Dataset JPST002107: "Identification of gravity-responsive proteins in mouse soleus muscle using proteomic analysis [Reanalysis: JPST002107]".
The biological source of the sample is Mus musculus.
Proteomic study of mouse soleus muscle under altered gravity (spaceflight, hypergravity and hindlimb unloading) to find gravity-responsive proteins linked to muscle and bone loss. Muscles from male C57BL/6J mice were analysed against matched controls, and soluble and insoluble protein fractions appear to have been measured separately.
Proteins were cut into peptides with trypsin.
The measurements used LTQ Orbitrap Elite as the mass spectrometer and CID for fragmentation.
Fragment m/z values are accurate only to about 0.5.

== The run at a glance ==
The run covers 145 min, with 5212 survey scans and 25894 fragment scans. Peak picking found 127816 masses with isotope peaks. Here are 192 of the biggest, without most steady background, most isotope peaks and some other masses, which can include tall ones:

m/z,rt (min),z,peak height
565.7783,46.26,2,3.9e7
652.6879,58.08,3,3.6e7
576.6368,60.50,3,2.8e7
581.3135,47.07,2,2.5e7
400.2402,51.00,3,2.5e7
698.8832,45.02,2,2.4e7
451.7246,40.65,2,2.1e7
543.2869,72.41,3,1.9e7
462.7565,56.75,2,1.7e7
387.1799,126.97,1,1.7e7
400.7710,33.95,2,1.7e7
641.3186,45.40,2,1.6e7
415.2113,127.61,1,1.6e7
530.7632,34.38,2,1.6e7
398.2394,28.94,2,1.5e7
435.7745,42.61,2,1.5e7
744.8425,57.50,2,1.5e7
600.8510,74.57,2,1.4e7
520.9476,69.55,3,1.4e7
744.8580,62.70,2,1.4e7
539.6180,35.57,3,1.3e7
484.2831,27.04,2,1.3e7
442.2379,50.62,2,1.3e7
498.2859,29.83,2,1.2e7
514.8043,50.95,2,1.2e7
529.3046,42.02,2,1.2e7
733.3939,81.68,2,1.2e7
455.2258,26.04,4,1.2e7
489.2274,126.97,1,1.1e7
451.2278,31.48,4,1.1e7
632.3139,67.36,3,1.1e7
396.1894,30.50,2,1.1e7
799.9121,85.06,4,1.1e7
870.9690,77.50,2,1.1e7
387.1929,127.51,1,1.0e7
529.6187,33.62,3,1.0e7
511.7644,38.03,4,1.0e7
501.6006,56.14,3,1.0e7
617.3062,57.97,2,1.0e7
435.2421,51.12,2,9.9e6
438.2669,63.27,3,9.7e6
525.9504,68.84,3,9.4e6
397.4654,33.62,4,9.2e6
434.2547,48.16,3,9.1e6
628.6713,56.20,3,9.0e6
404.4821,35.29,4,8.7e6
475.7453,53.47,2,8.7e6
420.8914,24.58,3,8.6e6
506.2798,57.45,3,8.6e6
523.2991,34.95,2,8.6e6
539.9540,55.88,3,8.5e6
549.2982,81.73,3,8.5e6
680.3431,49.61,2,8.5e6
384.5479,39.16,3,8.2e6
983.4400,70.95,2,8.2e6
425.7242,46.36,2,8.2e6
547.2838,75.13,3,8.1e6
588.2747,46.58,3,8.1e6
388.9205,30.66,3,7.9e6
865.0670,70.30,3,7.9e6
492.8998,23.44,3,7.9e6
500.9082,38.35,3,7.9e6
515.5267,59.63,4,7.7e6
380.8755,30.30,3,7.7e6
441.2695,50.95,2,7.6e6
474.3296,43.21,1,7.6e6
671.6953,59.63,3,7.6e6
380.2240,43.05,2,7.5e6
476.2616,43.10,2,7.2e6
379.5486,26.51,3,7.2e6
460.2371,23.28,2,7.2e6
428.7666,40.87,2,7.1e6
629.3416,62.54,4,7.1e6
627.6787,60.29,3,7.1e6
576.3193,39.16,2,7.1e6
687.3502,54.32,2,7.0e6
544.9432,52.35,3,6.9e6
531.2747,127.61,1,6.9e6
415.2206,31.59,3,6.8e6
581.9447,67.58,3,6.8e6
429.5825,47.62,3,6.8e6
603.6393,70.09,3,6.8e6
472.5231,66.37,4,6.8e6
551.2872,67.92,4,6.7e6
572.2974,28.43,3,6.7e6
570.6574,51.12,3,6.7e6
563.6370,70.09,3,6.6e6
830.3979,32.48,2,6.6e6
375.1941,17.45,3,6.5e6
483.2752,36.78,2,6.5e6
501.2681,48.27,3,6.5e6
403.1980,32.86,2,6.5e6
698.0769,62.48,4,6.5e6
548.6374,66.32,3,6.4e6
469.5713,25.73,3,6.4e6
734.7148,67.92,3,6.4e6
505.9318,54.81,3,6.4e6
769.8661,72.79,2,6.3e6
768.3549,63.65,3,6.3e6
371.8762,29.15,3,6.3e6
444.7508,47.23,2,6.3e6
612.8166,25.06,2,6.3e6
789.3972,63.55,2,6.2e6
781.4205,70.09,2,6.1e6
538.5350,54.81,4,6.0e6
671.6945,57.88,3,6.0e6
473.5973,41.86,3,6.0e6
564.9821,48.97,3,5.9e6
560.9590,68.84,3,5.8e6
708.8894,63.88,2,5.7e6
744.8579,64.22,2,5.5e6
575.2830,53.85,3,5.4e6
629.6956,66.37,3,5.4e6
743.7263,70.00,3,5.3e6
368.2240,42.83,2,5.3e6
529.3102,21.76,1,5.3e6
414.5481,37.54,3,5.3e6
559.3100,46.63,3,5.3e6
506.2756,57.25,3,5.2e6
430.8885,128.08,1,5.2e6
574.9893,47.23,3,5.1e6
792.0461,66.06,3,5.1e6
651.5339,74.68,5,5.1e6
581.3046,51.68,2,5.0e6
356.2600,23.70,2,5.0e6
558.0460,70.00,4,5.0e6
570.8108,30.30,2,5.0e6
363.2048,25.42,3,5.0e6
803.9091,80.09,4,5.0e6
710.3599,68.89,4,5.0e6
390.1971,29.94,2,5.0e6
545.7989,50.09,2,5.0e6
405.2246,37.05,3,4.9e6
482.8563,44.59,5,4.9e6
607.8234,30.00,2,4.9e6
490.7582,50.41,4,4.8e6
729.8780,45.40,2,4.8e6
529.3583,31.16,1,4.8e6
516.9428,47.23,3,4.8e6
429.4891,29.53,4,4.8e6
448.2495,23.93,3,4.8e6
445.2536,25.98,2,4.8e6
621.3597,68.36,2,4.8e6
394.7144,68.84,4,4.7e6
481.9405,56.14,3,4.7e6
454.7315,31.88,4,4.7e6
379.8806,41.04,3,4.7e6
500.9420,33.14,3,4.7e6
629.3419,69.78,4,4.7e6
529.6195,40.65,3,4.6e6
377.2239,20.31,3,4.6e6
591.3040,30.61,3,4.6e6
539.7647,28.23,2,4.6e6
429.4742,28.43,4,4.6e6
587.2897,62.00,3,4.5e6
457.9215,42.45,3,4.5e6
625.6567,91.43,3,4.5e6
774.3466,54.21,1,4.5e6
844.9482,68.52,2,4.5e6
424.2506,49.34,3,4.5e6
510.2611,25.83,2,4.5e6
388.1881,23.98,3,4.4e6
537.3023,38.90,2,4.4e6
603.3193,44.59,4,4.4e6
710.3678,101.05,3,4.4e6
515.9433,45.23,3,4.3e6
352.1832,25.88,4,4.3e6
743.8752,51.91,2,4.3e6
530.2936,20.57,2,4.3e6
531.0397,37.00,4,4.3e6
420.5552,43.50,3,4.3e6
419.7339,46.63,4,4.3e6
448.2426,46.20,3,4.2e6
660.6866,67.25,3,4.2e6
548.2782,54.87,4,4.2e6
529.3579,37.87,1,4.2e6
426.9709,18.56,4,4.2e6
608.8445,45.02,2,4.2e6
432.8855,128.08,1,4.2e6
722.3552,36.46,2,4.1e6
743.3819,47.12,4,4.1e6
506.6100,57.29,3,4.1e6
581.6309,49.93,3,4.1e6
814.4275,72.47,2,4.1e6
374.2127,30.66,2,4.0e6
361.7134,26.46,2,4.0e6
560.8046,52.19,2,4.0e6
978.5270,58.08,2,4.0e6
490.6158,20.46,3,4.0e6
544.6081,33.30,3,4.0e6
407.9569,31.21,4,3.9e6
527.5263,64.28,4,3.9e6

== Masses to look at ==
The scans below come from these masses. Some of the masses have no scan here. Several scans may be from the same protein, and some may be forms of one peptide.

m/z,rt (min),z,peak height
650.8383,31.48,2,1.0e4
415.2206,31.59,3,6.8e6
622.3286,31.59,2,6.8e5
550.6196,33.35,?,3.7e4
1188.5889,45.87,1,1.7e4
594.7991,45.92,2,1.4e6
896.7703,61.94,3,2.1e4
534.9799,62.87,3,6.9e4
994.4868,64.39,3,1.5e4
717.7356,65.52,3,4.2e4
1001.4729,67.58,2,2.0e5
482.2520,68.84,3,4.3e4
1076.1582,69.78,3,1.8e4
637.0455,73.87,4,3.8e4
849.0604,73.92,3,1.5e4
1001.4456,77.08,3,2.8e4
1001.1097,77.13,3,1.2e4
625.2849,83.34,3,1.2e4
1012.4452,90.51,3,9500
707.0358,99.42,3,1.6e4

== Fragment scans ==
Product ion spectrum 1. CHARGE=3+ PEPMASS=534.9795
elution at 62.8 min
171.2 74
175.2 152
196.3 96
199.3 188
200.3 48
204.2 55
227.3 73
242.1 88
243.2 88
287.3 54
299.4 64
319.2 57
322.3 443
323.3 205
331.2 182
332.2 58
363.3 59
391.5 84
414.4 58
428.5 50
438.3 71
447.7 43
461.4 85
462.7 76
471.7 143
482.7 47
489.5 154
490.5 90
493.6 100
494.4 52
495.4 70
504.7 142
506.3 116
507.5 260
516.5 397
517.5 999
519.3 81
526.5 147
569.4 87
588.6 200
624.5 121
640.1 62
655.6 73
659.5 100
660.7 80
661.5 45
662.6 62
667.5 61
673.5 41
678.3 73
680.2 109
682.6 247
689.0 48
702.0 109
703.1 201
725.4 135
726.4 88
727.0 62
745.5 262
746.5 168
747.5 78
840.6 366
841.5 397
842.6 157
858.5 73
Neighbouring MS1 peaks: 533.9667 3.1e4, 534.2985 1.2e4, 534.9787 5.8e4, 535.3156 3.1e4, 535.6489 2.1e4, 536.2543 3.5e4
Ions assigned:
438.3: y(4)+
624.5: y(6)+ +GE
725.4: y(7)+ +T
363.3: y(7)++
461.4: y(9)++ +PV
517.5: y(10)++ +I
667.5: y(12)++ +LE(cam)
745.5: y(13)++ +R
569.4: b(4)+
682.6: b(5)+ +I
519.3: b(9)++
227.3: y(2)-NH3+
Proposed peptide: LRLE(cam)IPVTGEPPPK
Est. probability: 0.45
Alternative assignments: (cam)-LRLEIPVTGEPPPK [0.30]
The doubt is over which residue is modified.

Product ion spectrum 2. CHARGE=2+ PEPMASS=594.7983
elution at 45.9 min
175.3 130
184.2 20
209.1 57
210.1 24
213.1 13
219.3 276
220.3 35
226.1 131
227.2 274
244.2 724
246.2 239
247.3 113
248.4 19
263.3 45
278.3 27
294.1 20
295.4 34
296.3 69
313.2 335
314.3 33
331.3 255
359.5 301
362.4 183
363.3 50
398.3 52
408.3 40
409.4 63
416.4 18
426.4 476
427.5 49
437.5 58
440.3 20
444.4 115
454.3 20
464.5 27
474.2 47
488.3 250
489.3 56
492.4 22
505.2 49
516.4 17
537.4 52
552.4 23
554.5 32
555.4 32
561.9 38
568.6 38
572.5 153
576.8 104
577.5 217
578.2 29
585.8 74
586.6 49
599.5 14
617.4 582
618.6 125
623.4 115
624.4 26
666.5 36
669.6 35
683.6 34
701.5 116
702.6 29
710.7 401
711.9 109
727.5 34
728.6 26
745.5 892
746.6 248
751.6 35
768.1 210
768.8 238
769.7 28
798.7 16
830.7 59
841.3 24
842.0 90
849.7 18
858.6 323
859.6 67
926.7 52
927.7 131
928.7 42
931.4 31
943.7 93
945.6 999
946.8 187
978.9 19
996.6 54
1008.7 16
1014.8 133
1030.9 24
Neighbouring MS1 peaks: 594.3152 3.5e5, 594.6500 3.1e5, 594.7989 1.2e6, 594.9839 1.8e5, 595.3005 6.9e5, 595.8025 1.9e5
Ions assigned:
175.3: y(1)+ +R
246.2: y(2)+ +A
359.5: y(3)+ +L
488.3: y(4)+ +E
617.4: y(5)+ +E
745.5: y(6)+ +Q
858.6: y(7)+ +L
945.6: y(8)+ +S
537.4: y(9)++ +Q
244.2: b(2)+ +DQ
331.3: b(3)+ +S
444.4: b(4)+ +L
572.5: b(5)+ +Q
701.5: b(6)+ +E
943.7: b(8)+ +EL
727.5: y(6)-H2O+
927.7: y(8)-H2O+
226.1: b(2)-H2O+
227.2: b(2)-NH3+
313.2: b(3)-H2O+
426.4: b(4)-H2O+
555.4: b(5)-NH3+
996.6: b(9)-H2O+
427.5: b(4)-H2O+ isotope
489.3: y(4)+ isotope
618.6: y(5)+ isotope
702.6: b(6)+ isotope
746.6: y(6)+ isotope
859.6: y(7)+ isotope
928.7: y(8)-H2O+ isotope
946.8: y(8)+ isotope
Proposed peptide: DQSLQEELAR
Est. probability: 0.99

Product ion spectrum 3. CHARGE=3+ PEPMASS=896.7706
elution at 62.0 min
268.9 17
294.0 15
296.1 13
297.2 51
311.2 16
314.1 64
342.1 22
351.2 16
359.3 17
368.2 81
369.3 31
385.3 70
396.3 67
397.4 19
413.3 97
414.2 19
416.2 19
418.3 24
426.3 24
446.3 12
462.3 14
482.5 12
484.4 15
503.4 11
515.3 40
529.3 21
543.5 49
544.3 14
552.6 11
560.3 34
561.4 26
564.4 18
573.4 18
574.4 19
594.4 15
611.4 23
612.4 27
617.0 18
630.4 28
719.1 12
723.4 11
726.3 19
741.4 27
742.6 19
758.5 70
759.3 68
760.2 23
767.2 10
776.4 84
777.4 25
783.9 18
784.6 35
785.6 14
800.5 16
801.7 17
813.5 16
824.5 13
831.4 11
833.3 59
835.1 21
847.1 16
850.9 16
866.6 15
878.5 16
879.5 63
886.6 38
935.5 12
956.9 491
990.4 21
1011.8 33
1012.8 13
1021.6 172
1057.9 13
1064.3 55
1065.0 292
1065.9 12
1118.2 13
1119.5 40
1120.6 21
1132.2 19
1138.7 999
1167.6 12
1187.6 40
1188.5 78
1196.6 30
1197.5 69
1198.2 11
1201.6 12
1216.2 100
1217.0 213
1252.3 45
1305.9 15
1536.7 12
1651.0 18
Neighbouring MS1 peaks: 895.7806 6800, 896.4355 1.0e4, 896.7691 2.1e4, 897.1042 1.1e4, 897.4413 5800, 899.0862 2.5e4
Ions assigned: no ion series assigned
Proposed peptide: unknown

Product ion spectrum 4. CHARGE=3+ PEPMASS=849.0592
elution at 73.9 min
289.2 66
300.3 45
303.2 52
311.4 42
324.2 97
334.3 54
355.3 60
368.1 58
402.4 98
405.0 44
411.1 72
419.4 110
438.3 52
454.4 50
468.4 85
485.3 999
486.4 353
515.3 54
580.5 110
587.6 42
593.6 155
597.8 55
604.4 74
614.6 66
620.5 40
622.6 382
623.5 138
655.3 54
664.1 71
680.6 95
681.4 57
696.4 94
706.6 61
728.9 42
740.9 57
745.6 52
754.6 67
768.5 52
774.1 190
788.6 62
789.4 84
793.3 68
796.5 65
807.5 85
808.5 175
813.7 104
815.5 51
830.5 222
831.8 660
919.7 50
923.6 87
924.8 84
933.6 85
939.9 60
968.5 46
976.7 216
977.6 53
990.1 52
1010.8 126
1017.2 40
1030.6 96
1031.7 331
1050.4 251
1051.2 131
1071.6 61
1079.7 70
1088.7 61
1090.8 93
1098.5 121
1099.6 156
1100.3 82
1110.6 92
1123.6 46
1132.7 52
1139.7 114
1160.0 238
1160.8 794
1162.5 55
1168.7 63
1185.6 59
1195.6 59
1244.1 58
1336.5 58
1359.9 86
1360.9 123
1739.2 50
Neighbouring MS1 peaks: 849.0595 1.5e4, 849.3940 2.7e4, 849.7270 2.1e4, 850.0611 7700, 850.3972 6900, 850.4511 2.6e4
Ions assigned:
289.2: y(2)+ +NR
485.3: y(4)+ +PV
622.6: y(5)+ +H
808.5: y(6)+ +W
405.0: y(6)++
923.6: y(7)+ +D
1010.8: y(8)+ +S
1139.7: y(9)+ +E
789.4: y(13)++
976.7: y(16)++ +MDQ
1050.4: y(17)++ +F
1160.0: y(19)++ +GY
774.1: y(19)+++
968.5: b(8)+
1079.7: b(18)++
468.4: y(4)-NH3+
604.4: y(5)-H2O+
419.4: a(4)+
486.4: y(4)+ isotope
623.5: y(5)+ isotope
Proposed peptide: ILGYFMDQHDSVESDWHPVNR
Est. probability: 0.99

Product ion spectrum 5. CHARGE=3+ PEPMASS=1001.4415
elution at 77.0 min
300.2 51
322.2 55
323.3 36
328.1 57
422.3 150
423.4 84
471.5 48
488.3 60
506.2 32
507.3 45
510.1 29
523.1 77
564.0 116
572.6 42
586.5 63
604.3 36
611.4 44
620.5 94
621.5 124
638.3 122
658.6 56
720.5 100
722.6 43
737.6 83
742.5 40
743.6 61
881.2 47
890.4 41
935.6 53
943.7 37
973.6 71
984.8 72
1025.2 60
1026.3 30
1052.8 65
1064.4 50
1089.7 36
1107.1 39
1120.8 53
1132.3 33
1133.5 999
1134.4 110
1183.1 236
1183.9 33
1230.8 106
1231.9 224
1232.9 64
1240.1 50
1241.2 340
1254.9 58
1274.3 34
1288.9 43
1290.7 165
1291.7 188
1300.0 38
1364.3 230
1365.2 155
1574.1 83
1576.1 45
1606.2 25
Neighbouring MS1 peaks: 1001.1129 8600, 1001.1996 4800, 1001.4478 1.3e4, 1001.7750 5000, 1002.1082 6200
Ions assigned:
322.2: y(2)+ +FR
564.0: y(9)++
881.2: y(15)++
1025.2: y(17)++ +C(cam)Q
1089.7: y(18)++ +E
1133.5: y(19)++ +S
1240.1: y(21)++ +DV
1290.7: y(22)++ +T
1364.3: y(23)++ +F
422.3: b(3)+ +C(cam)NF
523.1: b(4)+ +T
638.3: b(5)+ +D
737.6: b(6)+ +V
1241.2: b(10)+
621.5: b(10)++
1231.9: y(21)-NH3++
506.2: b(4)-NH3+
720.5: b(6)-NH3+
620.5: y(10)++ or b(5)-H2O+
Proposed peptide: C(cam)NFTDVSEC(cam)QYTVTGLSPGDRYEFR at M+1
Est. probability: 0.60
Alternative assignments: C(cam)NFTDVSEC(cam)Q(deam)YTVTGLSPGDRYEFR [0.20]

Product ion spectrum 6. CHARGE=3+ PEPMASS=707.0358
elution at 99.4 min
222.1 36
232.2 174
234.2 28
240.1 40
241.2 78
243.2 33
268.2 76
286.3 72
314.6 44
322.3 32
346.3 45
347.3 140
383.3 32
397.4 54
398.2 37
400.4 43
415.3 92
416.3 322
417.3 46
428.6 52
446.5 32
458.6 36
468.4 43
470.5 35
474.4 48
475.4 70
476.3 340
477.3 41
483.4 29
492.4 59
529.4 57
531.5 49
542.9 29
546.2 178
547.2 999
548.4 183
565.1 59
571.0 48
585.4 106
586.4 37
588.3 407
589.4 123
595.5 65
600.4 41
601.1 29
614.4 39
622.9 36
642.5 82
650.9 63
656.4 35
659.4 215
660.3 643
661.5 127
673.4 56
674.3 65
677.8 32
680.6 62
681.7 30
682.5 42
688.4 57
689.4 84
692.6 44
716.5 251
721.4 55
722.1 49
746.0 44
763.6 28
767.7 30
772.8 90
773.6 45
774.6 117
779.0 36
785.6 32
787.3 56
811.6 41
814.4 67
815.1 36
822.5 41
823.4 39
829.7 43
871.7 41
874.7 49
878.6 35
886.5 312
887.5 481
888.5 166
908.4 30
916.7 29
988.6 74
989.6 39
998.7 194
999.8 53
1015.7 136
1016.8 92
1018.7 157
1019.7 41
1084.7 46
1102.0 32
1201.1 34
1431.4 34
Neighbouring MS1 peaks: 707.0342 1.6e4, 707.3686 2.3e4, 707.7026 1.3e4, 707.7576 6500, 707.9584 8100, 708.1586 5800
Ions assigned:
232.2: y(2)+ +GR
347.3: y(3)+ +N(deam)
476.3: y(4)+ +E
547.2: y(5)+ +A
660.3: y(6)+ +L
887.5: y(8)+ +NL
1018.7: y(9)+ +M
492.4: b(4)+
988.6: b(9)+
822.5: b(15)++
886.5: b(16)++ +E
241.2: b(2)-NH3+
477.3: y(4)+ isotope
548.4: y(5)+ isotope
888.5: y(8)+ isotope
989.6: b(9)+ isotope
1019.7: y(9)+ isotope
Proposed peptide: EKFSPLTANLMNLLAEN(deam)GR
Est. probability: 0.98

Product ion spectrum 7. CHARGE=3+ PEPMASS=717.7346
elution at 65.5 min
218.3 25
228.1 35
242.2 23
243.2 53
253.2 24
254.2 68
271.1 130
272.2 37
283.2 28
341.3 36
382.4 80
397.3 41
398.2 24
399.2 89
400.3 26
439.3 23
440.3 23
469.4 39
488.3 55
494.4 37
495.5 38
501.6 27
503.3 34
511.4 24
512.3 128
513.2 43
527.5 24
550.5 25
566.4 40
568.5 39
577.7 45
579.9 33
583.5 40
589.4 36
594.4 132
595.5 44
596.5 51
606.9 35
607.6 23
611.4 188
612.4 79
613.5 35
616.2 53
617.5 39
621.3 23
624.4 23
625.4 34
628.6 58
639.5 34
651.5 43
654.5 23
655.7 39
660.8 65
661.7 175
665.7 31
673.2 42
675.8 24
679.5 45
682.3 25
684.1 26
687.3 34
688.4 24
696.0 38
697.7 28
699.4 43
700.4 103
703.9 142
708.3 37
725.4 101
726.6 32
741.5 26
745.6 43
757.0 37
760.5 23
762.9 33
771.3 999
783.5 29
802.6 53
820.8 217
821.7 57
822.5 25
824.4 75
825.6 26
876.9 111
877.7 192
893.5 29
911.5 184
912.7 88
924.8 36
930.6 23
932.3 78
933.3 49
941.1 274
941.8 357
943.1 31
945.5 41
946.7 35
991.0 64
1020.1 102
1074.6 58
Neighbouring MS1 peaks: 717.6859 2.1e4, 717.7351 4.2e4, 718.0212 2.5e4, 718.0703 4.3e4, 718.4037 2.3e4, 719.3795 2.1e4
Ions assigned:
488.3: y(4)+
771.3: y(13)++
820.8: y(14)++ +V
876.9: y(15)++ +L
941.1: y(16)++ +Q
271.1: b(2)+ +(carb)-VK
399.2: b(3)+ +Q
512.3: b(4)+ +L
611.4: b(5)+ +V
708.3: b(6)+ +P
703.9: b(12)++
594.4: b(5)-NH3+
400.3: b(3)+ isotope
513.2: b(4)+ isotope
595.5: b(5)-NH3+ isotope
612.4: b(5)+ isotope
Proposed peptide: (carb)-VKQLVPVRDQSLQEELAR
Est. probability: 0.75
Alternative assignments: VK(carb)QLVPVRDQSLQEELAR [0.10]
The doubt is over which residue is modified.

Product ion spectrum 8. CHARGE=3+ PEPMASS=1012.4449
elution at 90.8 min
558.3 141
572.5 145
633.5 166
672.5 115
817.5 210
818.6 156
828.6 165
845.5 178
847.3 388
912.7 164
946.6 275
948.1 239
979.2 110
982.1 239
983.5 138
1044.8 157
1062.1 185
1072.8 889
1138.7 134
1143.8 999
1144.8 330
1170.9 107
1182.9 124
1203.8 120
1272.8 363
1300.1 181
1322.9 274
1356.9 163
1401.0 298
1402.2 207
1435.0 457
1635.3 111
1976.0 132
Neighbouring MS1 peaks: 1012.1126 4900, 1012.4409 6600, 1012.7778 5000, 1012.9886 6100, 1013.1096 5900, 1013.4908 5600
Ions assigned:
912.7: y(8)+
1072.8: y(9)+ +C(cam)
1143.8: y(10)+ +A
572.5: y(10)++
1272.8: y(11)+ +E
672.5: y(12)++ +A
1435.0: b(14)+
946.6: b(19)++
982.1: b(20)++ +A
1062.1: b(21)++ +C(cam)
633.5: y(6)-H2O+
1356.9: b(26)-H2O++
1401.0: y(13)+ or b(27)-NH3++
1144.8: y(10)+ isotope
Proposed peptide: RGTGGDSGPEEDYLSLGAEAC(cam)NFMQSSAK at M+1
Est. probability: 0.40

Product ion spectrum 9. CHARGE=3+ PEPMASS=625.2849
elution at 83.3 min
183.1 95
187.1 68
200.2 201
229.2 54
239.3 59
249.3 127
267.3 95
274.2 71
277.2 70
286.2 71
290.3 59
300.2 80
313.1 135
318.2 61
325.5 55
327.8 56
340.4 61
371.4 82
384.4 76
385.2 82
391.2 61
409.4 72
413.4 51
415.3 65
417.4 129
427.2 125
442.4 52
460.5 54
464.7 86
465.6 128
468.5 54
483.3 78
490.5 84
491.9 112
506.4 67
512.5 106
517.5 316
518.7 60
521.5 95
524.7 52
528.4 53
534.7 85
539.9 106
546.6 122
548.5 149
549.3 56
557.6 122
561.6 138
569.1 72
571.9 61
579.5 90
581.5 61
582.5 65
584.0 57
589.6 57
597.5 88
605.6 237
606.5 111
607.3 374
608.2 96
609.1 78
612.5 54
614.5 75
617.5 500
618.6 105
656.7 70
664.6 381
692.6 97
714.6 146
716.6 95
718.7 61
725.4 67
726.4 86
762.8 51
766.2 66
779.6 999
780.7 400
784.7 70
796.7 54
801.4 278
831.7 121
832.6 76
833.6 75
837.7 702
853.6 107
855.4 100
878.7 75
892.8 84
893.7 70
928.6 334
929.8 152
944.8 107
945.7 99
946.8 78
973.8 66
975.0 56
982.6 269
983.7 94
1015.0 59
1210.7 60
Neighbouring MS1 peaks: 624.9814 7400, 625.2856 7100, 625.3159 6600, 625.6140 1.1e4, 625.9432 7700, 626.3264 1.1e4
Ions assigned:
517.5: y(5)+
664.6: y(6)+ +F
779.6: y(7)+ +D
892.8: y(8)+ +L
274.2: b(3)+ +SGE
725.4: b(7)+
853.6: b(9)+ +AG
427.2: b(9)++
982.6: b(10)+ +E
491.9: b(10)++
548.5: b(11)++ +L
1210.7: b(12)+ +D
413.4: y(4)-NH3+
442.4: b(5)-NH3+
518.7: y(5)+ isotope
780.7: y(7)+ isotope
983.7: b(10)+ isotope
Proposed peptide: SGEGQEDAGELDFSGLLK with a sodium ion in place of a proton (+21.982 Da); the site is not settled
Est. probability: 0.90

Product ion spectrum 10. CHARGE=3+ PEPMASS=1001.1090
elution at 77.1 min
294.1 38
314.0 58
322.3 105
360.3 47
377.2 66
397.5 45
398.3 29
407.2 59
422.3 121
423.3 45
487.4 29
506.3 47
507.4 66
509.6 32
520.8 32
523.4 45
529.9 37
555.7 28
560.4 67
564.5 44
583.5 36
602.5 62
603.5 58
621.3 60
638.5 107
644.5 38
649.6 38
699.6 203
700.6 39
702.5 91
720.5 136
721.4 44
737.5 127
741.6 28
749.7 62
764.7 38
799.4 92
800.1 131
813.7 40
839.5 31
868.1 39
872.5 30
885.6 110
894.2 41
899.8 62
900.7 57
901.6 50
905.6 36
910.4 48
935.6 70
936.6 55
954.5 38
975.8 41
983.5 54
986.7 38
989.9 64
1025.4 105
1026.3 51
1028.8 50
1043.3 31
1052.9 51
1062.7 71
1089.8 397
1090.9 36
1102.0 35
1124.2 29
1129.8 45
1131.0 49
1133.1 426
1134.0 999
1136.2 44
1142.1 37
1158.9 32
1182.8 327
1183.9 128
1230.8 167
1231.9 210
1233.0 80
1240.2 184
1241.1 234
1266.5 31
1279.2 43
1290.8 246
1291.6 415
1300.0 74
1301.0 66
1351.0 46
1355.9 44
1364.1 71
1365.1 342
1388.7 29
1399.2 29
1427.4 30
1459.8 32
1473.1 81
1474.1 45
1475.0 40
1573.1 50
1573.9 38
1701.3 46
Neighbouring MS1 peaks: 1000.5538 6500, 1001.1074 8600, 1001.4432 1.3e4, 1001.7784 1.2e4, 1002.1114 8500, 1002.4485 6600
Ions assigned:
322.3: y(2)+ +FR
885.6: y(6)+
699.6: y(12)++
799.4: y(14)++ +TV
1025.4: y(17)++ +C(cam)QY
1089.8: y(18)++ +E
1133.1: y(19)++ +S
1182.8: y(20)++ +V
1240.2: y(21)++ +D
1290.8: y(22)++ +T
422.3: b(3)+ +C(cam)NF
523.4: b(4)+ +T
638.5: b(5)+ +D
737.5: b(6)+ +V
506.3: b(4)-NH3+
720.5: b(6)-NH3+
935.6: b(8)-H2O+
423.3: b(3)+ isotope
721.4: b(6)-NH3+ isotope
Proposed peptide: C(cam)NFTDVSEC(cam)QYTVTGLSPGDRYEFR
Est. probability: 0.99

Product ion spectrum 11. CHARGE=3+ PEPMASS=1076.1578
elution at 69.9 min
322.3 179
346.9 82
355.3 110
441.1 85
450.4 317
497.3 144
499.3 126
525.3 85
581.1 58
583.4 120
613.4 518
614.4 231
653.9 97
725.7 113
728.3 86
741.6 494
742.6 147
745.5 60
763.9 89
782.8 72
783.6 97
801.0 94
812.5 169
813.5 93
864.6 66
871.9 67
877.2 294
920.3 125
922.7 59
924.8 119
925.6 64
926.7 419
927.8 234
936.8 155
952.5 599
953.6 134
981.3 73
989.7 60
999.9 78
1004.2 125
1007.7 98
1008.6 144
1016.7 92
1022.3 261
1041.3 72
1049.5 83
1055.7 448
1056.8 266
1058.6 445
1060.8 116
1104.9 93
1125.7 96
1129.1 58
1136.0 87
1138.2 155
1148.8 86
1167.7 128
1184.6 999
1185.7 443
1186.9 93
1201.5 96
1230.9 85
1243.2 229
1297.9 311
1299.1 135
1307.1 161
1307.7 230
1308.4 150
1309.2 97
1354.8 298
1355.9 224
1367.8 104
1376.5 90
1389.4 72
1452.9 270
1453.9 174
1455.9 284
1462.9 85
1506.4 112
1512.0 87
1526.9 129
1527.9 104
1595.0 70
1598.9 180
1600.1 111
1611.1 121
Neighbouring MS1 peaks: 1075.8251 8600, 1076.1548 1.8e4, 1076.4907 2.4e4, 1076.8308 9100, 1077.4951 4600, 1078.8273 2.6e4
Ions assigned:
322.3: y(2)+ +FR
450.4: y(3)+ +Q
613.4: y(4)+ +Y
741.6: y(5)+ +Q
812.5: y(6)+ +A
926.7: y(7)+ +N
1055.7: y(8)+ +E
1184.6: y(9)+ +E
1297.9: y(10)+ +L
1354.8: y(11)+ +G
1455.9: y(12)+ +T
1526.9: y(13)+ +A
763.9: y(13)++
952.5: b(8)+
1049.5: b(9)+ +P
1598.9: b(13)+
936.8: b(16)++ +TAT
1243.2: b(22)++
1452.9: b(25)++ +QYQ
1167.7: y(9)-NH3+
877.2: b(15)-H2O++
614.4: y(4)+ isotope
742.6: y(5)+ isotope
813.5: y(6)+ isotope
927.8: y(7)+ isotope
953.6: b(8)+ isotope
1056.8: y(8)+ isotope
1185.7: y(9)+ isotope
1355.9: y(11)+ isotope
1527.9: y(13)+ isotope
1600.1: b(13)+ isotope
Proposed peptide: C(cam)NTTPHQIPQEEYTATGLEENAQYQFR at M+1
Est. probability: 0.85

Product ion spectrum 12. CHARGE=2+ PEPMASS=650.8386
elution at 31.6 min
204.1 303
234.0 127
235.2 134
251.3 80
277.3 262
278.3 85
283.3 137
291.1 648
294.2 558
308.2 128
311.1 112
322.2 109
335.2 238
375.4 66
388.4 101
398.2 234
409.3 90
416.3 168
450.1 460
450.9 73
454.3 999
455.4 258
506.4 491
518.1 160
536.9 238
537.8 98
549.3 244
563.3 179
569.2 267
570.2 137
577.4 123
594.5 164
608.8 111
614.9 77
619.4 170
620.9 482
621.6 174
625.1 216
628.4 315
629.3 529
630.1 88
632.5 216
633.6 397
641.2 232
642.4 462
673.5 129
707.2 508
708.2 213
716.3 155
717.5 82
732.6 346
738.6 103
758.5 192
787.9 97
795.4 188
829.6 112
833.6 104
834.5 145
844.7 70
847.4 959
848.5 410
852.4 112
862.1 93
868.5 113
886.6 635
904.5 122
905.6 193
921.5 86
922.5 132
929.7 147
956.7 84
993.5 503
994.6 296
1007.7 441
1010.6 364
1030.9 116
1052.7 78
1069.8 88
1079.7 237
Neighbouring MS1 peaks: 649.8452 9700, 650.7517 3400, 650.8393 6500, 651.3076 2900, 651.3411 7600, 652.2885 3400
Ions assigned: no ion series assigned
Proposed peptide: unidentified

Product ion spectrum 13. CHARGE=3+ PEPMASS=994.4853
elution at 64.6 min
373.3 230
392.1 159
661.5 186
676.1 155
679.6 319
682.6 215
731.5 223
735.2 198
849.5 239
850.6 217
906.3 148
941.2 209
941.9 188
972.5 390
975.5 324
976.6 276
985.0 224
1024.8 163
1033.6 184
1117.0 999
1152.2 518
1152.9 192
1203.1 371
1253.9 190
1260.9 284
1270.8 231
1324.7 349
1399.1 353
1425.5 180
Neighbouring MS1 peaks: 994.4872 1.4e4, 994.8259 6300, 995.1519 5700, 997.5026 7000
Ions assigned:
373.3: y(3)+ +VVR
906.3: y(18)++
941.9: y(19)++ +A
985.0: y(20)++ +S
1117.0: y(22)++ +TY
1152.9: y(23)++ +A
1203.1: y(24)++ +T
1260.9: y(25)++ +D
1399.1: y(27)++ +FE
1270.8: b(12)+
1033.6: b(20)++
661.5: b(6)-NH3+
731.5: b(7)-H2O+
1024.8: b(20)-H2O++
1324.7: b(13)-NH3+ or y(26)++
Proposed peptide: ANFEDTATYSAVATN(deam)SHGQVSTNAAVVVR
Est. probability: 0.50
Alternative assignments: ANFEDTATYSAVATNSHGQ(deam)VSTNAAVVVR [0.20]; ANFEDTATYSAVATNSHGQVSTN(deam)AAVVVR [0.10]
The doubt is over which residue is modified.

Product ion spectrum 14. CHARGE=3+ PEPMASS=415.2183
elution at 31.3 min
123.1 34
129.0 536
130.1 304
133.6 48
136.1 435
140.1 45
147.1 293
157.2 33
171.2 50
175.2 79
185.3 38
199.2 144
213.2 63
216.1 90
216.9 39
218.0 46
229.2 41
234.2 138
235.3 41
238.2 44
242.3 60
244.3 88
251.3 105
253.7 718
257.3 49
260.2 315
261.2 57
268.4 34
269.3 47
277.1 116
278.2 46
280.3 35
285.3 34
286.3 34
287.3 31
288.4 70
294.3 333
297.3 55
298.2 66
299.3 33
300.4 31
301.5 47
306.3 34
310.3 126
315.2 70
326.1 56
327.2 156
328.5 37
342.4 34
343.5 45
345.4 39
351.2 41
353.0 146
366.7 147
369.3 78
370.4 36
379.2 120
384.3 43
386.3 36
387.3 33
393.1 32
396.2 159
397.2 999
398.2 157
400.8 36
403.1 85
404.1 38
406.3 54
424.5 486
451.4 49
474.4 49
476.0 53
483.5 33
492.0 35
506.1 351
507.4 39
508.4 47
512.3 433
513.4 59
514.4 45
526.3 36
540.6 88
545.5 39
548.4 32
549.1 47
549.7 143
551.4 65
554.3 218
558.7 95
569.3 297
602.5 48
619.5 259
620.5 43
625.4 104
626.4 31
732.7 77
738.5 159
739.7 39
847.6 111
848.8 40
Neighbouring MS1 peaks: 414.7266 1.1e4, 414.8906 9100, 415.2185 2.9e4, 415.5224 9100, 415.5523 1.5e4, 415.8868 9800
Ions assigned:
147.1: y(1)+ +K
234.2: y(2)+ +S
397.2: y(3)+ +Y
199.2: y(3)++
512.3: y(4)+ +D
625.4: y(5)+ +I
738.5: y(6)+ +L
294.3: b(2)+ +HR
253.7: b(4)++ +PD
619.5: b(5)+ +L
310.3: b(5)++
847.6: b(7)+ +ID
424.5: b(7)++
549.7: b(9)++ +YS
216.1: y(2)-H2O+
379.2: y(3)-H2O+
277.1: b(2)-NH3+
366.7: b(6)++ or b(9)+++
506.1: b(8)++ or b(4)+
136.1: immonium Y
398.2: y(3)+ isotope
513.4: y(4)+ isotope
620.5: b(5)+ isotope
626.4: y(5)+ isotope
739.7: y(6)+ isotope
848.8: b(7)+ isotope
Proposed peptide: HRPDLIDYSK
Est. probability: 0.99

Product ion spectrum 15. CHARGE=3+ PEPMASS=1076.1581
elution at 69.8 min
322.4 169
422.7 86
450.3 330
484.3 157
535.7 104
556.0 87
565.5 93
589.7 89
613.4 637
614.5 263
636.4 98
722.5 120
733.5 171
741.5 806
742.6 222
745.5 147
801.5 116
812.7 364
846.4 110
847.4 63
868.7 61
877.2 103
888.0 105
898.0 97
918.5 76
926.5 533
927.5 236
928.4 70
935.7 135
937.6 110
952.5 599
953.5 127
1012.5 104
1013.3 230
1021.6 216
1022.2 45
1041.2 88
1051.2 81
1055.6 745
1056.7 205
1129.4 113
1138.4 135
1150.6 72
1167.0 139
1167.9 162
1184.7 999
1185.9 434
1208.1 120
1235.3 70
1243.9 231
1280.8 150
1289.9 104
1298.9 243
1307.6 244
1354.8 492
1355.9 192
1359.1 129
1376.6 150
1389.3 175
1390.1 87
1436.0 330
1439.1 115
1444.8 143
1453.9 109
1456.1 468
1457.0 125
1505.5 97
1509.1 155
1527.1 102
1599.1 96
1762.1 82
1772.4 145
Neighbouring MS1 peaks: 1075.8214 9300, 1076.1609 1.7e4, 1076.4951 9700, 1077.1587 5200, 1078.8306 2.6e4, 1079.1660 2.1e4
Ions assigned:
322.4: y(2)+ +FR
450.3: y(3)+ +Q
613.4: y(4)+ +Y
741.5: y(5)+ +Q
812.7: y(6)+ +A
1298.9: y(10)+
1138.4: y(19)++
952.5: b(8)+
589.7: b(10)++ +PQ
1436.0: b(12)+ +EE
1150.6: b(20)++
1208.1: b(21)++ +N(deam)
1243.9: b(22)++ +A
1307.6: b(23)++ +Q
1389.3: b(24)++ +Y
1527.1: b(26)++ +QF
1280.8: y(10)-H2O+
877.2: b(15)-H2O++
1021.6: b(18)++ or a(9)+
614.5: y(4)+ isotope
742.6: y(5)+ isotope
953.5: b(8)+ isotope
Proposed peptide: C(cam)NTTPHQIPQEEYTATGLEEN(deam)AQYQFR
Est. probability: 0.40
Alternative assignments: C(cam)NTTPHQIPQ(deam)EEYTATGLEENAQYQFR [0.15]; C(cam)NTTPHQIPQEEYTATGLEENAQYQFR at M+1 [0.15]; C(cam)N(deam)TTPHQIPQEEYTATGLEENAQYQFR [0.10]

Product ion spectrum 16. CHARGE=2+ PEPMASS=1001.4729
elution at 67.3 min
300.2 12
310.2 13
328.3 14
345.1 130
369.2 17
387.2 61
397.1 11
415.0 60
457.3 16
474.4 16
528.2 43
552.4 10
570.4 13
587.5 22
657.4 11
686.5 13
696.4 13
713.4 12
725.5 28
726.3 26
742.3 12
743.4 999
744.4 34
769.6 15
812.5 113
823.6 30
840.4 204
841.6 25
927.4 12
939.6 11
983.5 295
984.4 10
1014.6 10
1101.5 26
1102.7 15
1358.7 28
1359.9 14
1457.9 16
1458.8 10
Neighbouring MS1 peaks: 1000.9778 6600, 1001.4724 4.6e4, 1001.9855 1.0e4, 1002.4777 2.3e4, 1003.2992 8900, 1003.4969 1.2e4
Ions assigned: no ion series assigned
Proposed peptide: none found

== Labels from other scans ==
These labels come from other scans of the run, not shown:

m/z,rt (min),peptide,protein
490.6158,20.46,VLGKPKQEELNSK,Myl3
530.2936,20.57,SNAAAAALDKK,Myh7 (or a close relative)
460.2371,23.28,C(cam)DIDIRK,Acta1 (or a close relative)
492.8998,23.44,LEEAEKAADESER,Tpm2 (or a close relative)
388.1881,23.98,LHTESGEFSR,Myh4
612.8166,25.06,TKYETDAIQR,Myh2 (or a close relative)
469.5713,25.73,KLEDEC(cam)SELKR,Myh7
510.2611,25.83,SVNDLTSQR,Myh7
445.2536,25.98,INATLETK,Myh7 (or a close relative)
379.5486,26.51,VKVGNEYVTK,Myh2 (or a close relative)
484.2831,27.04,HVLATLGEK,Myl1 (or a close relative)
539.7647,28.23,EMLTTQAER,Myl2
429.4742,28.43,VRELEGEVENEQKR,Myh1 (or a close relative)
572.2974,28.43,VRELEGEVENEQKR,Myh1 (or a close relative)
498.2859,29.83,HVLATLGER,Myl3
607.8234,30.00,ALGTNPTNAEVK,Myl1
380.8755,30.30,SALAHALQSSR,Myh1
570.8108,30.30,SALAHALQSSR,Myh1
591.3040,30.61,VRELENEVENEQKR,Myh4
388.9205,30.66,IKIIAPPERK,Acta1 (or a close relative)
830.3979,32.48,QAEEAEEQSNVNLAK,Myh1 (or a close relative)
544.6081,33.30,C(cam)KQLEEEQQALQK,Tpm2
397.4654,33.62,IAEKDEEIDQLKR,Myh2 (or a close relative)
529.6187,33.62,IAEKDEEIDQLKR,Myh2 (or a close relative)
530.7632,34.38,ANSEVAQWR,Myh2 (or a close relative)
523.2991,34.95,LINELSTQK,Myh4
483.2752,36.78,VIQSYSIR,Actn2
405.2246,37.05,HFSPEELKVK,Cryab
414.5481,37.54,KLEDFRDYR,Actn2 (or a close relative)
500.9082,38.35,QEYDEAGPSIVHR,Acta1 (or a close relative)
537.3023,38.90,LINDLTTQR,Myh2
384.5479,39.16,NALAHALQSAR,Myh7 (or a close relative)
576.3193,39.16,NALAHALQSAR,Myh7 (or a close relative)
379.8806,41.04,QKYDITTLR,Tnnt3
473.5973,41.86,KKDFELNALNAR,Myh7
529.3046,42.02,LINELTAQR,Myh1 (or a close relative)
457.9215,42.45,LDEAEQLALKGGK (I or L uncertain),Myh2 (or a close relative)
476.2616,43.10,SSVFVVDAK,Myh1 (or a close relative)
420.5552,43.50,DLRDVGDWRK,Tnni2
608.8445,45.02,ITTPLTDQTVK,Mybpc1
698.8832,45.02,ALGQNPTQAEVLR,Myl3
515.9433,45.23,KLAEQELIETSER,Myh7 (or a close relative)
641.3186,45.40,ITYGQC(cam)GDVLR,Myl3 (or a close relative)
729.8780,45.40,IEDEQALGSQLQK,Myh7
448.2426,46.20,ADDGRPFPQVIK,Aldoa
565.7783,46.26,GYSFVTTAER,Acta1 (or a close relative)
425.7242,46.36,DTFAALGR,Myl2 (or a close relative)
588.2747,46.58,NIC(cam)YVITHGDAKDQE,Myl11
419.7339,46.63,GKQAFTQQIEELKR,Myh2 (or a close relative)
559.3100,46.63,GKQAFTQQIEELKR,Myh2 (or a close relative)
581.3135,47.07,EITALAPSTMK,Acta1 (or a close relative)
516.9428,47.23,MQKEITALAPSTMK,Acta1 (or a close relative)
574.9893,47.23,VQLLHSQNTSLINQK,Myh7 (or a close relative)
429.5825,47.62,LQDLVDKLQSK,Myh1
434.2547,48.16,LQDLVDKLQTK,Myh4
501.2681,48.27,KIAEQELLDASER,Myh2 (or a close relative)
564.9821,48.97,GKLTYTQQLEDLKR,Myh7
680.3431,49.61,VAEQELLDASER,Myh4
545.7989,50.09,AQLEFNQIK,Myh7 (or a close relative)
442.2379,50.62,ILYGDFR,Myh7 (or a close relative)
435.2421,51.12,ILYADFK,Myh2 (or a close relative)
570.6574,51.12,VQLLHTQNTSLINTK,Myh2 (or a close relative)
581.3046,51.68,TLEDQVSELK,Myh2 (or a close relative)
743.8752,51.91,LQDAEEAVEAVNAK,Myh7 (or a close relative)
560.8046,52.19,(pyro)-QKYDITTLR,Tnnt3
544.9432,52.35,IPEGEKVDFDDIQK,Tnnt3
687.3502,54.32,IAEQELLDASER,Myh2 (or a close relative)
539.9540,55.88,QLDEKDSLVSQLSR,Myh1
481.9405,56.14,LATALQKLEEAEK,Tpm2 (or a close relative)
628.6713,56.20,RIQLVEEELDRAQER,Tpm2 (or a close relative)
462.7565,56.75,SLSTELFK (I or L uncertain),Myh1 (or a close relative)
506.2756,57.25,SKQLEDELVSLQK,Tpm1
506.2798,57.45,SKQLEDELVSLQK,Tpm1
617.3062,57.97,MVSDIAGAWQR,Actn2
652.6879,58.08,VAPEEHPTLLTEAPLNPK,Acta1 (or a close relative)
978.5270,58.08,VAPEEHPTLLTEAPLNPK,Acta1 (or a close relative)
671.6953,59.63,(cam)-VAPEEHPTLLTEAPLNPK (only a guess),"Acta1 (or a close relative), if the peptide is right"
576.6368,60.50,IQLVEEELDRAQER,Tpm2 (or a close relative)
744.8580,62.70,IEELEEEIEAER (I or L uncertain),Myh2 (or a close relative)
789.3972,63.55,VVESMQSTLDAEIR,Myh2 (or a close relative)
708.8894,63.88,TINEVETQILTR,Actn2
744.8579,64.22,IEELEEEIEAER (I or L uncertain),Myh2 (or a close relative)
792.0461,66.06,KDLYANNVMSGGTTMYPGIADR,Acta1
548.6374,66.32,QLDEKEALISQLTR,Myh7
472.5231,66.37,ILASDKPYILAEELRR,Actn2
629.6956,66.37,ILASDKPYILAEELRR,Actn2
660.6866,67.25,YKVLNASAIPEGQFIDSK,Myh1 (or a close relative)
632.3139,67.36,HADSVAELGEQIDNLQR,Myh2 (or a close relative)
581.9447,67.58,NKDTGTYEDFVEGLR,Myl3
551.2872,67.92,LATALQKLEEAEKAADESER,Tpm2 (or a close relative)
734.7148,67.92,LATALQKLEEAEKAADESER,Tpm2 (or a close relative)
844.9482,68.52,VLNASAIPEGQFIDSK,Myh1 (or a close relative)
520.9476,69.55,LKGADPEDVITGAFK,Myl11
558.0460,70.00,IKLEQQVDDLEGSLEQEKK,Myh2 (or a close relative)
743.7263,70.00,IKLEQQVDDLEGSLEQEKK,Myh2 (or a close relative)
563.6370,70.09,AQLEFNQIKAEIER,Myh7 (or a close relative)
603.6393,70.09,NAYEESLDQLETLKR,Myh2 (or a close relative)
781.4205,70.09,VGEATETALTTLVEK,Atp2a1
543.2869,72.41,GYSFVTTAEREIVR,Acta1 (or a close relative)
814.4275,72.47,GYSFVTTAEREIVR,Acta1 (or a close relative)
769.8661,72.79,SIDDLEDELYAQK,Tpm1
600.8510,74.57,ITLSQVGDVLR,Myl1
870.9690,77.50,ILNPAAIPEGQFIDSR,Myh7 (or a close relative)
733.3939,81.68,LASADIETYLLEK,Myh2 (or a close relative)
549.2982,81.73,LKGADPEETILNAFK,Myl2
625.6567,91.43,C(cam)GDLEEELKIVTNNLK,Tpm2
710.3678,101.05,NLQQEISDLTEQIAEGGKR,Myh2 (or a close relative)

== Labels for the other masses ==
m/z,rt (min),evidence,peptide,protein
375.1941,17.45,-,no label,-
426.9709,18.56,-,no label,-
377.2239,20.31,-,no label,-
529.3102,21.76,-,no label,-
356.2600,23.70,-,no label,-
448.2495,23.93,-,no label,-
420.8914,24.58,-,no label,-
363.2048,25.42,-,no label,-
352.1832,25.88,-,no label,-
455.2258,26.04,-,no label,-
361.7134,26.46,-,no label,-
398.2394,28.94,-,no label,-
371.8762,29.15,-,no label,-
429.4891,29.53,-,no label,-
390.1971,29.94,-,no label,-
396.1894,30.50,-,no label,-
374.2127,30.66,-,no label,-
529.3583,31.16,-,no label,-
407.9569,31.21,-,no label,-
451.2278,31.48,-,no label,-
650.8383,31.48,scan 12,no label,-
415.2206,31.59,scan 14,HRPDLIDYSK,Actn2
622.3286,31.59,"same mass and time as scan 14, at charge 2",HRPDLIDYSK,Actn2
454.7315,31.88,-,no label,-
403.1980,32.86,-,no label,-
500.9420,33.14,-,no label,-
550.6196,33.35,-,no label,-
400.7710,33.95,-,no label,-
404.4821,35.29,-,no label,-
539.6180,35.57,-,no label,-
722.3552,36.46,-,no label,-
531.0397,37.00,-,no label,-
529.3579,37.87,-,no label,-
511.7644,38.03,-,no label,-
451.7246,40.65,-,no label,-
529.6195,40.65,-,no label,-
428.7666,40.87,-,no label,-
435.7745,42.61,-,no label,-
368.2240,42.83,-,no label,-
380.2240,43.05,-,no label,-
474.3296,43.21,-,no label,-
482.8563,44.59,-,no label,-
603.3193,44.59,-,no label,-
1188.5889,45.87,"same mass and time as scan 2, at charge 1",DQSLQEELAR,Actn2
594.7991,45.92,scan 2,DQSLQEELAR,Actn2
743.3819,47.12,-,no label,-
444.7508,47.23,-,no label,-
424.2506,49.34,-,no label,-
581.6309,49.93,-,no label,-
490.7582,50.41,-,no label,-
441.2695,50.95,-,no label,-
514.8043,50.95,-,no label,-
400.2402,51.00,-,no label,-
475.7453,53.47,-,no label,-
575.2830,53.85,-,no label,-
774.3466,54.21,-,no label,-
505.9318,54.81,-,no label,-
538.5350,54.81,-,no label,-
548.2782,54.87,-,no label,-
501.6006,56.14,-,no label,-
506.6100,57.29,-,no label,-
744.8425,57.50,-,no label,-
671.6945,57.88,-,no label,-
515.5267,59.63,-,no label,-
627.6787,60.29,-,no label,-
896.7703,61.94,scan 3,no label,-
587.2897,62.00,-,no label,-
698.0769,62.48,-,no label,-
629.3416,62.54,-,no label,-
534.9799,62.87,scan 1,LRLE(cam)IPVTGEPPPK (only a guess),"Mybpc1, if the peptide is right"
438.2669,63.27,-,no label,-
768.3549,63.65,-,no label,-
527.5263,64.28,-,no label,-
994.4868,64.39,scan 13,ANFEDTATYSAVATN(deam)SHGQVSTNAAVVVR (only a guess),"Myom2, if the peptide is right"
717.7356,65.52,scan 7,(carb)-VKQLVPVRDQSLQEELAR (site uncertain),Actn2
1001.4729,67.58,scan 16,no label,-
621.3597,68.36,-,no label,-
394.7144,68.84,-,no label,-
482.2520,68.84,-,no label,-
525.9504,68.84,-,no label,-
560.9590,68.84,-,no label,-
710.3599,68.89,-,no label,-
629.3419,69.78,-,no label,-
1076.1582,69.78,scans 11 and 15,C(cam)NTTPHQIPQEEYTATGLEENAQYQFR at M+1,Ttn
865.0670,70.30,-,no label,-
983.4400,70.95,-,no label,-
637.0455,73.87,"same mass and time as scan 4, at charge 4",ILGYFMDQHDSVESDWHPVNR,Myom3
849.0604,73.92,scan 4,ILGYFMDQHDSVESDWHPVNR,Myom3
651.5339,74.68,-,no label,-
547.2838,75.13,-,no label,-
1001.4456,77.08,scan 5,C(cam)NFTDVSEC(cam)QYTVTGLSPGDRYEFR at M+1 (modification uncertain),Ttn
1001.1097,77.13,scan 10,C(cam)NFTDVSEC(cam)QYTVTGLSPGDRYEFR,Ttn
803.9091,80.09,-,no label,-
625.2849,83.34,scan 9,"SGEGQEDAGELDFSGLLK and a sodium ion in place of a proton (+21.982 Da), position not fixed by the fragments",Mybpc1
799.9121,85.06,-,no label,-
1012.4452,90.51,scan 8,RGTGGDSGPEEDYLSLGAEAC(cam)NFMQSSAK at M+1 (only a guess),"Synpo2, if the peptide is right"
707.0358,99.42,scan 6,EKFSPLTANLMNLLAEN(deam)GR,Atp5po
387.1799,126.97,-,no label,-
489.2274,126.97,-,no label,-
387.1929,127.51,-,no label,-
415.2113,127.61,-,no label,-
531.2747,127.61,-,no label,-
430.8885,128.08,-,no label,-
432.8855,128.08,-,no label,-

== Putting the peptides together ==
- Scans 2, 7 and 14: 3 peptides of Alpha-actinin-2 (Actn2, Q9JI91). These scans cover residues 193-202 and 614-631 of its 894 residues.
- Scans 5, 10 and 11: 2 peptides of Titin (Ttn, A2ASS6). These scans cover residues 21028-21054 and 29692-29716 of its 35213 residues. Scan 15 may belong here too.